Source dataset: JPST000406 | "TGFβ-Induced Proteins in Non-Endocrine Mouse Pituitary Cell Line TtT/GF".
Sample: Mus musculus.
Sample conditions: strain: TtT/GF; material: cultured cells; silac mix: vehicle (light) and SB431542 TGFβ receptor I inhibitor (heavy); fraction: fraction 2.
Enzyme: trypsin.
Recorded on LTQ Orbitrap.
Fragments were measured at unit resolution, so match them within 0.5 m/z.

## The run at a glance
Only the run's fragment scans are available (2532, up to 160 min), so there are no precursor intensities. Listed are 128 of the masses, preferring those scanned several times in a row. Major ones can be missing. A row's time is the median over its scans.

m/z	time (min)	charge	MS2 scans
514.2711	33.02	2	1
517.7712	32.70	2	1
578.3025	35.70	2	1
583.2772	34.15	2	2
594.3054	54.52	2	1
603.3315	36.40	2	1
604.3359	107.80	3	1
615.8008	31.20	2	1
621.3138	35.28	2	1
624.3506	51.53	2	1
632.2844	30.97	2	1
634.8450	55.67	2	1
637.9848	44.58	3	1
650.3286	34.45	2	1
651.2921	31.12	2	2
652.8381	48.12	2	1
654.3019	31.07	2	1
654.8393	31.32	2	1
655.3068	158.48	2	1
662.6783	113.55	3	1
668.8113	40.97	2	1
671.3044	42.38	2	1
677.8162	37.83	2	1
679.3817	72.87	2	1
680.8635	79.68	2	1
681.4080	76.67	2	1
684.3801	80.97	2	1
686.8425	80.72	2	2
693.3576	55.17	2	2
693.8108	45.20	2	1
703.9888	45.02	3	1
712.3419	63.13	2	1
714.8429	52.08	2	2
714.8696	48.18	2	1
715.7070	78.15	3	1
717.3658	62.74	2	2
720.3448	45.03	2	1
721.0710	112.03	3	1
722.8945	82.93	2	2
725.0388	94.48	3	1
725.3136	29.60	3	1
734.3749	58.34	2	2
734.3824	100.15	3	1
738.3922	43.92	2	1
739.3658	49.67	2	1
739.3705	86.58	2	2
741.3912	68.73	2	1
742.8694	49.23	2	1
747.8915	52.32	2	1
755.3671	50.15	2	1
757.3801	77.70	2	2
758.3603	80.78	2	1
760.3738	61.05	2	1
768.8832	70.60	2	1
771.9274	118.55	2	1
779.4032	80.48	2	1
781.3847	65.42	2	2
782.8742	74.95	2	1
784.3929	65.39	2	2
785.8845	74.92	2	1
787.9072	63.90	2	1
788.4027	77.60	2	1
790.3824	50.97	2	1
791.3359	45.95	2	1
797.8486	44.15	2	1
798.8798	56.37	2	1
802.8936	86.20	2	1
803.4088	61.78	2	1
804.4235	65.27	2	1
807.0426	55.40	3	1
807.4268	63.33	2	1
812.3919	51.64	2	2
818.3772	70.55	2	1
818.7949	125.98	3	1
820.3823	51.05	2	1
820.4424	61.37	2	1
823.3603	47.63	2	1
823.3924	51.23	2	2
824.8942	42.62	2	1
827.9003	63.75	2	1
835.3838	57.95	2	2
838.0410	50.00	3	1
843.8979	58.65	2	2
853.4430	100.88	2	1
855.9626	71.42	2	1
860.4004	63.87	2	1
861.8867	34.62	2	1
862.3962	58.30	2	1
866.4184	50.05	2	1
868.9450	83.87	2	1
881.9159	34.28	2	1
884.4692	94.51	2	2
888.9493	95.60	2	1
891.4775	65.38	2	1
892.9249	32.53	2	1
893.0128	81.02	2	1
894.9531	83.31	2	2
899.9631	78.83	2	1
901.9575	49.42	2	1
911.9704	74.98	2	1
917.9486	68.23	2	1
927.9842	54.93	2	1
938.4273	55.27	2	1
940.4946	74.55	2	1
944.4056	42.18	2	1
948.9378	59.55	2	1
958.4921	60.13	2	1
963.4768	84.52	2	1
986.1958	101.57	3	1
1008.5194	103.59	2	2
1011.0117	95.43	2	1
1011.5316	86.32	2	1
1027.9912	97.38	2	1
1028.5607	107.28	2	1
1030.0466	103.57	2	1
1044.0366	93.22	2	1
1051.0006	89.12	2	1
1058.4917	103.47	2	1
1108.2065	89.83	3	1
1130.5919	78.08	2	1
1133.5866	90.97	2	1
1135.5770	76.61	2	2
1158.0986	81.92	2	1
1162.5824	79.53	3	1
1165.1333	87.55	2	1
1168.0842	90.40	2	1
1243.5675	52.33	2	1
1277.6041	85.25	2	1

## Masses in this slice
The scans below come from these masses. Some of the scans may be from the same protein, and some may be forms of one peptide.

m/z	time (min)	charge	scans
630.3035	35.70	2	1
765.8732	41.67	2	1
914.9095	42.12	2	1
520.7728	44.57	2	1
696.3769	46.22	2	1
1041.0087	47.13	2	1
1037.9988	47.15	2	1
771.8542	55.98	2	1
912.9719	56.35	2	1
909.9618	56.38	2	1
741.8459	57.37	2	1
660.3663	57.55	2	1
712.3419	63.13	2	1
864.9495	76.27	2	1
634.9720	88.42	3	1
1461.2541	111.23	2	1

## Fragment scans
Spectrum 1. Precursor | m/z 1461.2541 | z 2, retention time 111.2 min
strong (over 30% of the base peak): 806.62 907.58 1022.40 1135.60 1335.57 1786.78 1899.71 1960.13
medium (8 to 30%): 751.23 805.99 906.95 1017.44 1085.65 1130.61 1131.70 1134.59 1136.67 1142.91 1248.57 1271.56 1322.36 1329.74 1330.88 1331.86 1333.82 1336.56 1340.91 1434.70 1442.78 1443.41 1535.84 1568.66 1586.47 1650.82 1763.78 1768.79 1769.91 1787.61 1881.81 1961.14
Leading candidate: FMC(cam)AQLPNPVLDSISIIDTPGILSGEK(+6)
Estimated confidence: 99%
Close rivals: none
From: EH domain-containing protein 1 (Ehd1, Q9WVK4)
Fragment matches: 1135.60: y11, 1022.40: y10, 1335.57: y13, 806.62: y8, 1786.78: b16, 907.58: y9, 1899.71: b17, 1960.13: y19, 1881.81: b17-H2O, 751.23: b6, 1535.84: y15, 1763.78: y17, 1650.82: y16, 1769.91: b16-H2O isotope, 1136.67: y11 isotope, 1768.79: b16-H2O, 1787.61: b16 isotope, 1271.56: b11, 1961.14: y19 isotope, 1142.91: y22 2+, 1568.66: b14-H2O, 1248.57: y12, 1322.36: y25 2+, 1336.56: y13 isotope, 1586.47: b14, 1130.61: a10

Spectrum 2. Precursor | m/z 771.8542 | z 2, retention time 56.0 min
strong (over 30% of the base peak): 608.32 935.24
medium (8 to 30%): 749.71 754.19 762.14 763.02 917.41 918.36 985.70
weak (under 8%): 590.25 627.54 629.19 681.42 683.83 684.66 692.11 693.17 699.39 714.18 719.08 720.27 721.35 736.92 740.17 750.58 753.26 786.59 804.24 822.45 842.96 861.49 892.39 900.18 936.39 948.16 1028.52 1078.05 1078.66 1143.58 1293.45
Leading candidate: GDLNDC(cam)FIPC(cam)TPK(+6)
Estimated confidence: 99%
Close rivals: none
From: C-1-tetrahydrofolate synthase, cytoplasmic (Mthfd1, Q922D8)
Fragment matches: 608.32: y5, 935.24: b8, 918.36: b8-NH3, 917.41: b8-H2O, 721.35: y6, 1028.52: y8, 1293.45: b11, 804.24: b7-H2O, 1143.58: y9, 936.39: b8 isotope, 590.25: y5-H2O

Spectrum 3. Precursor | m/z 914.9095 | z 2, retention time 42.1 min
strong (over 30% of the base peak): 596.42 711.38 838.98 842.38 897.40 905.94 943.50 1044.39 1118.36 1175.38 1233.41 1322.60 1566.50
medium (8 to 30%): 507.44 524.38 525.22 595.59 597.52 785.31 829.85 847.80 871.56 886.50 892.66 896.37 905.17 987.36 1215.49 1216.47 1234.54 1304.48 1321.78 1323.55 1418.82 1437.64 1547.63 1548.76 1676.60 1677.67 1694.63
Leading candidate: K(+6)QEDFMTTMDANEEK(+6)
Estimated confidence: 99%
Close rivals: none
From: Spectrin beta chain, non-erythrocytic 1 (Sptbn1, Q62261)
Fragment matches: 1322.60: y11, 1044.39: y9, 596.42: y5, 1233.41: b10, 1175.38: y10, 838.98: b14 2+ or y14-H2O 2+, 943.50: y8, 1566.50: y13, 711.38: y6, 905.94: p-H2O 2+, 842.38: y7, 1118.36: b9, 1677.67: y14-NH3, 507.44: b4, 1547.63: b13, 785.31: b6, 1437.64: y12, 1676.60: b14, 1694.63: y14, 1304.48: b11, 987.36: b8, 886.50: b7, 1323.55: y11 isotope, 525.22: y4, 1548.76: b13 isotope, 1216.47: b10-NH3, 1234.54: b10 isotope, 847.80: y14 2+, 1215.49: b10-H2O, 597.52: y5 isotope

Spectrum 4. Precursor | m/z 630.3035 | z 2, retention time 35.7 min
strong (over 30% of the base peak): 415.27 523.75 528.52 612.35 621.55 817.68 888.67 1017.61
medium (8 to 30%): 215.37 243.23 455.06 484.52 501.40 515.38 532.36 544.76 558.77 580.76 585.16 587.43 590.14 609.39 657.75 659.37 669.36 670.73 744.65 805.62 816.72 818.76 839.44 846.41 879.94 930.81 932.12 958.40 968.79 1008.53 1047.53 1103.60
Leading candidate: IEEAC(cam)EIYAR(+6)
Estimated confidence: 99%
Close rivals: none
From: Alpha-soluble NSF attachment protein (Napa, Q9DB05)
Fragment matches: 415.27: y3, 621.55: p-H2O 2+, 1017.61: y8, 817.68: y6, 888.67: y7, 528.52: y4, 657.75: y5, 818.76: y6 isotope, 243.23: b2, 215.37: a2, 1008.53: b8

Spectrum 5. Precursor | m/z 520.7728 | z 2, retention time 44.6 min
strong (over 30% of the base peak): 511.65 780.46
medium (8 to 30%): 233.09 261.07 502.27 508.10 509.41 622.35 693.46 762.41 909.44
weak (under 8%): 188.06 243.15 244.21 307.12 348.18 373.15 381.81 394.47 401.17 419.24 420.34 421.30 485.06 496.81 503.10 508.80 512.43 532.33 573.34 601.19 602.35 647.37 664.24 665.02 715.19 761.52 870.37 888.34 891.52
Leading candidate: MESALDQLK(+6)
Estimated confidence: 99%
Close rivals: none
From: Transaldolase (Taldo1, Q93092)
Fragment matches: 780.46: y7, 511.65: p-H2O 2+, 261.07: b2, 622.35: y5, 509.41: y4, 909.44: y8, 233.09: a2, 762.41: y7-H2O, 693.46: y6, 348.18: b3, 401.17: b4-H2O, 647.37: b6, 888.34: b8, 394.47: y3, 243.15: b2-H2O, 532.33: b5, 870.37: b8-H2O, 419.24: b4, 891.52: y8-H2O

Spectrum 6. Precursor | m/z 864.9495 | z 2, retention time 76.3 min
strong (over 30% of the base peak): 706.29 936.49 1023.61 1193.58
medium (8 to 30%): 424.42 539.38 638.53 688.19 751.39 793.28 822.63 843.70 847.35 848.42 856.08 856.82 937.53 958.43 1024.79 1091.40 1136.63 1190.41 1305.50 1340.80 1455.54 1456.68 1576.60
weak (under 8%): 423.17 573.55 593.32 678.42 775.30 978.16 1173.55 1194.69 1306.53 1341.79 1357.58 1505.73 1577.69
Leading candidate: LC(cam)DFGISGQLVDSIAK(+6)
Estimated confidence: 99%
Close rivals: none
From: Dual specificity mitogen-activated protein kinase kinase 4 (Map2k4, P47809)
Fragment matches: 1023.61: y10, 936.49: y9, 1193.58: y12, 706.29: b6, 751.39: y7, 856.08: p-H2O 2+, 1024.79: y10 isotope, 539.38: y5, 856.82: p-NH3 2+, 1136.63: y11, 1455.54: y14, 1190.41: b11, 793.28: b7, 638.53: y6, 424.42: y4, 1305.50: b12, 937.53: y9 isotope, 1340.80: y13, 1091.40: b10, 1576.60: b15, 1456.68: y14 isotope, 688.19: b6-H2O, 1194.69: y12 isotope, 978.16: b9, 593.32: b5, 1505.73: b14, 1173.55: b11-NH3, 678.42: a6, 775.30: b7-H2O, 1306.53: b12 isotope, 1577.69: b15 isotope, 1341.79: y13 isotope

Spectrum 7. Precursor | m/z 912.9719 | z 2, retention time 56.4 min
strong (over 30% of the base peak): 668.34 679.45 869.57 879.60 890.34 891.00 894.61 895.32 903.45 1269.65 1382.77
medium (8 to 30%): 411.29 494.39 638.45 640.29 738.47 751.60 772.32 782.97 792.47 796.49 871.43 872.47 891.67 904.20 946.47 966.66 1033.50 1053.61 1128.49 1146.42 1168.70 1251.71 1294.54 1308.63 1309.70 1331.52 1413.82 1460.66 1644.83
Leading candidate: SQNIITDSSSLNAEAIR(+6)
Estimated confidence: 99%
Close rivals: none
From: Spectrin beta chain, non-erythrocytic 1 (Sptbn1, Q62261)
Fragment matches: 869.57: y16 2+, 1269.65: y12, 879.60: y8, 1382.77: y13, 679.45: y6, 1053.61: y10, 1168.70: y11, 966.66: y9, 1460.66: b14, 1644.83: b16, 792.47: y7, 1033.50: b10, 1128.49: b11-H2O, 494.39: y4, 772.32: b7, 946.47: b9, 640.29: b6-NH3, 796.49: y15-H2O 2+, 1251.71: y12-H2O

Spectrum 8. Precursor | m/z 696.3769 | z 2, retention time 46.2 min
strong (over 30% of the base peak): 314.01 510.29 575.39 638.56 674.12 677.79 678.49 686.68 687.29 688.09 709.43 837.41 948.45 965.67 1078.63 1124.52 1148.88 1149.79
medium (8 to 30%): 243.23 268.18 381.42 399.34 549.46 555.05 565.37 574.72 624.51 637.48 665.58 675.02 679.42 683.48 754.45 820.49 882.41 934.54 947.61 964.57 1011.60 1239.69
Leading candidate: LEALQQAQEIDK(+6)
Estimated confidence: 99%
Close rivals: none
From: Ribosome quality control complex subunit NEMF (Nemf, Q8CCP0)
Fragment matches: 687.29: p-H2O 2+, 837.41: y7, 965.67: y8, 1124.52: b10, 1149.79: y10, 638.56: y5, 709.43: y6, 510.29: y4, 1078.63: y9, 314.01: b3, 575.39: y10 2+, 882.41: b8, 1011.60: b9, 820.49: y7-NH3, 399.34: a4, 947.61: y8-H2O, 754.45: b7, 381.42: y3, 268.18: y2, 665.58: b6-H2O, 243.23: b2, 1239.69: b11, 683.48: b6

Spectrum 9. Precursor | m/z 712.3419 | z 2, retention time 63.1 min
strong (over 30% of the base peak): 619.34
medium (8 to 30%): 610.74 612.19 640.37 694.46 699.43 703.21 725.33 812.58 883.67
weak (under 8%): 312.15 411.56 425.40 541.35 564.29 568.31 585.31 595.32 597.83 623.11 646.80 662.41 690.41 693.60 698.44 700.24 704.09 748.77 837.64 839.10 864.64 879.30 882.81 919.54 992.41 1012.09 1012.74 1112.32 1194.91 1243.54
Leading candidate: ADPQEAINC(cam)LMR(+6)
Estimated confidence: 99%
Close rivals: none
From: Alpha-soluble NSF attachment protein (Napa, Q9DB05)
Fragment matches: 619.34: y10 2+, 703.21: p-H2O 2+, 699.43: y5, 725.33: b7, 812.58: y6, 612.19: b6, 610.74: y10-H2O 2+ or y10-NH3 2+, 883.67: y7, 1243.54: b11, 1112.32: b10, 585.31: y4, 312.15: y2, 541.35: b5, 568.31: y4-NH3, 700.24: y5 isotope, 1012.74: y8

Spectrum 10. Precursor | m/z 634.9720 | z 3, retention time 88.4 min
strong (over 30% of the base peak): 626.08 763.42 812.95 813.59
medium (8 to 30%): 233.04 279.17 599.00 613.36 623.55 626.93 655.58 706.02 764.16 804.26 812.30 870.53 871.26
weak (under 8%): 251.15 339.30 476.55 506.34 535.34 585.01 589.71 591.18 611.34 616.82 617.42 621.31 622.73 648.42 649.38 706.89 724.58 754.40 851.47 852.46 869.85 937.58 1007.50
Leading candidate: YDVDTLDMVFLDHWK(+6)
Estimated confidence: 99%
Close rivals: none
From: Catechol O-methyltransferase (Comt, O88587)
Fragment matches: 812.95: y13 2+, 763.42: y12 2+, 870.53: y14 2+, 706.02: y11 2+, 279.17: b2, 655.58: y10 2+, 599.00: y9 2+, 591.18: y4, 251.15: a2, 589.71: y9-H2O 2+, 851.47: y6, 339.30: y2, 754.40: y12-H2O 2+

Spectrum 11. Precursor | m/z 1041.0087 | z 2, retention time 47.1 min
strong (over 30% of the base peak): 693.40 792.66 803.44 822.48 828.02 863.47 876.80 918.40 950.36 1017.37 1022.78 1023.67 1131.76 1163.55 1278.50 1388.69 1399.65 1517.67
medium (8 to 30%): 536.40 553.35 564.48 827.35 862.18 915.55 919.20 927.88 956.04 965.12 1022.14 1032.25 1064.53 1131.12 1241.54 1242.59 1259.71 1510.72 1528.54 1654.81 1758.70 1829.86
Leading candidate: LLEAHEEQNVDSYTEAVK(+6)
Estimated confidence: 99%
Close rivals: none
From: Alpha-soluble NSF attachment protein (Napa, Q9DB05)
Fragment matches: 1278.50: b11, 803.44: y7, 918.40: y8, 863.47: y15 2+, 1388.69: y12, 1517.67: y13, 828.02: y14 2+, 1163.55: b10, 693.40: b6, 822.48: b7, 950.36: b8, 1131.76: y10, 1017.37: y9, 1032.25: p-H2O 2+, 1242.59: y11-NH3, 1064.53: b9, 1259.71: y11, 965.12: b17 2+, 1758.70: b15, 1241.54: y11-H2O, 927.88: y16 2+, 1528.54: b13, 1654.81: y14, 564.48: b5, 553.35: y5, 1829.86: b16, 536.40: a5 or y5-NH3, 915.55: b16 2+, 1510.72: b13-H2O

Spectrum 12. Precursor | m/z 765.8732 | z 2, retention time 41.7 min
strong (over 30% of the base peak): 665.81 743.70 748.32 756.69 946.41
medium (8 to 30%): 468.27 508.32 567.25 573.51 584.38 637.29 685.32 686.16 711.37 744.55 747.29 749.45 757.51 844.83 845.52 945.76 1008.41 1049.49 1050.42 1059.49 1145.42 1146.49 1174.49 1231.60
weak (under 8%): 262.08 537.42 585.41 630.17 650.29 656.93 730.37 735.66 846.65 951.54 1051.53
Leading candidate: VTVGDITC(cam)TGEGTSK(+6)
Estimated confidence: 99%
Close rivals: none
From: Interferon-inducible double-stranded RNA-dependent protein kinase activator A (Prkra, Q9WTX2)
Fragment matches: 756.69: p-H2O 2+, 946.41: y9, 665.81: y13 2+, 1231.60: y12, 845.52: y8, 1059.49: y10, 567.25: b6-H2O or y6-NH3, 685.32: y7, 584.38: y6, 1174.49: y11, 656.93: y13-H2O 2+, 846.65: y8 isotope

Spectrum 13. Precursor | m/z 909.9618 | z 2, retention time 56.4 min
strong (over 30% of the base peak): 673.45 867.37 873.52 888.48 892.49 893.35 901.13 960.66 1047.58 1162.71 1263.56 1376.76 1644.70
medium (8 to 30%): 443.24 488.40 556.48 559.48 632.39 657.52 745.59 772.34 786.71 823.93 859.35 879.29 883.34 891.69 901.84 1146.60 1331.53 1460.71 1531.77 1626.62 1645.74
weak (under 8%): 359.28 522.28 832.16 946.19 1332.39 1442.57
Relative to scan 7, the neutral mass is about 6.02 Da lighter. Shared peaks include scan 7's b7, b9, b14 and b16. Moved by the same mass: scan 7's y4 to 488.40, y6 to 673.45, y7 to 786.71, y8 to 873.52, y9 to 960.66.
Leading candidate: SQNIITDSSSLNAEAIR
Estimated confidence: 99%
Close rivals: none
From: Spectrin beta chain, non-erythrocytic 1 (Sptbn1, Q62261)
Fragment matches: 1263.56: y12, 1376.76: y13, 673.45: y6, 873.52: y8, 960.66: y9, 1047.58: y10, 1162.71: y11, 1644.70: b16, 901.13: p-H2O 2+, 1460.71: b14, 901.84: p-NH3 2+, 443.24: b4, 786.71: y7, 556.48: b5, 1331.53: b13, 559.48: y5, 772.34: b7, 859.35: b8, 1146.60: b11, 488.40: y4, 657.52: b6, 1531.77: b15, 745.59: y14 2+, 1645.74: b16 isotope, 632.39: y12 2+, 946.19: b9, 359.28: y3, 1442.57: b14-H2O, 1332.39: b13 isotope

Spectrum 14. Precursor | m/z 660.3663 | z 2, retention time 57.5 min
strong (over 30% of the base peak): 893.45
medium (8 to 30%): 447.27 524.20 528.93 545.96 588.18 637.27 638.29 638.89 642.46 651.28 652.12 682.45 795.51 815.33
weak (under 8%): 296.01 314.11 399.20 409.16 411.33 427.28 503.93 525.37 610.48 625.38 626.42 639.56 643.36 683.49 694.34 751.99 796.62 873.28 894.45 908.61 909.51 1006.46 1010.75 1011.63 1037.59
Leading candidate: ELALPGELTQSR(+6)
Estimated confidence: 70%
Close rivals: none
From: Vacuolar protein sorting-associated protein 26A (Vps26a, P40336), if the peptide is right
Fragment matches: 893.45: y8, 651.28: p-H2O 2+, 447.27: y8 2+, 795.51: a8, 524.20: b5, 427.28: b4, 503.93: y9 2+, 409.16: b4-H2O, 314.11: b3, 1006.46: y9, 399.20: a4, 894.45: y8 isotope, 610.48: y5, 296.01: b3-H2O

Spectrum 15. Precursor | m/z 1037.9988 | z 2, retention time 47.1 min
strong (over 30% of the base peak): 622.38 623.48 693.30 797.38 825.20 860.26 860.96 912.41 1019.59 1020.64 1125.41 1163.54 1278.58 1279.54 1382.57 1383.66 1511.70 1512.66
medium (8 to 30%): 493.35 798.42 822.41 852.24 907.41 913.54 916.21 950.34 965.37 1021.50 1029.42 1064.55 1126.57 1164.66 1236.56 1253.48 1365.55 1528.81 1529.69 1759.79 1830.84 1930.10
Against scan 11, the neutral mass is about 6.02 Da lighter. The peaks in common include that scan's b6, b7, b8, b9, b10, b11 and b13. Moved by the same mass: scan 11's y7 to 797.38, y8 to 912.41, y10 to 1125.41, y11 to 1253.48, y12 to 1382.57.
Leading candidate: LLEAHEEQNVDSYTEAVK
Estimated confidence: 99%
Close rivals: none
From: Alpha-soluble NSF attachment protein (Napa, Q9DB05)
Fragment matches: 797.38: y7, 1278.58: b11, 1382.57: y12, 1163.54: b10, 825.20: y14 2+, 1511.70: y13, 912.41: y8, 1383.66: y12 isotope, 1279.54: b11 isotope, 860.26: y15 2+, 1512.66: y13 isotope, 1125.41: y10, 693.30: b6, 822.41: b7, 798.42: y7 isotope, 1164.66: b10 isotope, 1236.56: y11-NH3, 950.34: b8, 1830.84: y16-H2O, 1253.48: y11, 1126.57: y10 isotope, 1064.55: b9, 1528.81: b13, 1365.55: b12 or y12-NH3, 913.54: y8 isotope

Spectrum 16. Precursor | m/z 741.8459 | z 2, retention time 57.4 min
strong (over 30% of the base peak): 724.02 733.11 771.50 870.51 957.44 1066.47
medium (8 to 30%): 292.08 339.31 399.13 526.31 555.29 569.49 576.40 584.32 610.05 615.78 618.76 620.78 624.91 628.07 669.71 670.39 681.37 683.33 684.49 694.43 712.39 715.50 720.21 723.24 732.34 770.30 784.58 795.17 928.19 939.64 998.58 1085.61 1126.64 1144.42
Leading candidate: FSYQSVTTDDWK(+6)
Estimated confidence: 99%
Close rivals: none
From: Leukotriene A-4 hydrolase (Lta4h, P24527)
Fragment matches: 733.11: p-H2O 2+, 771.50: y6, 957.44: y8, 870.51: y7, 670.39: y5, 694.43: b6-H2O, 624.91: y10 2+, 339.31: y2, 712.39: b6, 1085.61: y9, 569.49: y4, 1144.42: b10, 1126.64: b10-H2O, 526.31: b4

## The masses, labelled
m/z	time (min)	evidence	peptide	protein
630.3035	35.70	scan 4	IEEAC(cam)EIYAR(+6)	Napa
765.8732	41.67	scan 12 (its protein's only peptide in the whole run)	VTVGDITC(cam)TGEGTSK(+6)	Prkra (rests on one peptide)
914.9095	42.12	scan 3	K(+6)QEDFMTTMDANEEK(+6)	Sptbn1
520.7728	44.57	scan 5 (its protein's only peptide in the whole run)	MESALDQLK(+6)	Taldo1 (rests on one peptide)
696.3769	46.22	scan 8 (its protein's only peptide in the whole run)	LEALQQAQEIDK(+6)	Nemf (rests on one peptide)
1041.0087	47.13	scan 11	LLEAHEEQNVDSYTEAVK(+6)	Napa
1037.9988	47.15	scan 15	LLEAHEEQNVDSYTEAVK	Napa
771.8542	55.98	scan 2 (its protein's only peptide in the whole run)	GDLNDC(cam)FIPC(cam)TPK(+6)	Mthfd1 (rests on one peptide)
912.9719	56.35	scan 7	SQNIITDSSSLNAEAIR(+6)	Sptbn1
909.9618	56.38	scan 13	SQNIITDSSSLNAEAIR	Sptbn1
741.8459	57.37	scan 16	FSYQSVTTDDWK(+6)	Lta4h
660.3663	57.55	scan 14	ELALPGELTQSR(+6) (uncertain)	Vps26a, if the peptide is right
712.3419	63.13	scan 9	ADPQEAINC(cam)LMR(+6)	Napa
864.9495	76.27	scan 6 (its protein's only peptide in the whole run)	LC(cam)DFGISGQLVDSIAK(+6)	Map2k4 (rests on one peptide)
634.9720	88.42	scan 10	YDVDTLDMVFLDHWK(+6)	Comt
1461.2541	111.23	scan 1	FMC(cam)AQLPNPVLDSISIIDTPGILSGEK(+6)	Ehd1

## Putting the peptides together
- Scans 3, 7 and 13: 2 peptides of Spectrin beta chain, non-erythrocytic 1 (Sptbn1, Q62261). These scans cover residues 1210-1224 and 1548-1564 of its 2363 residues.
- Scans 4, 9, 11 and 15: 3 peptides of Alpha-soluble NSF attachment protein (Napa, Q9DB05). These scans cover residues 38-47, 95-106 and 247-264 of its 295 residues.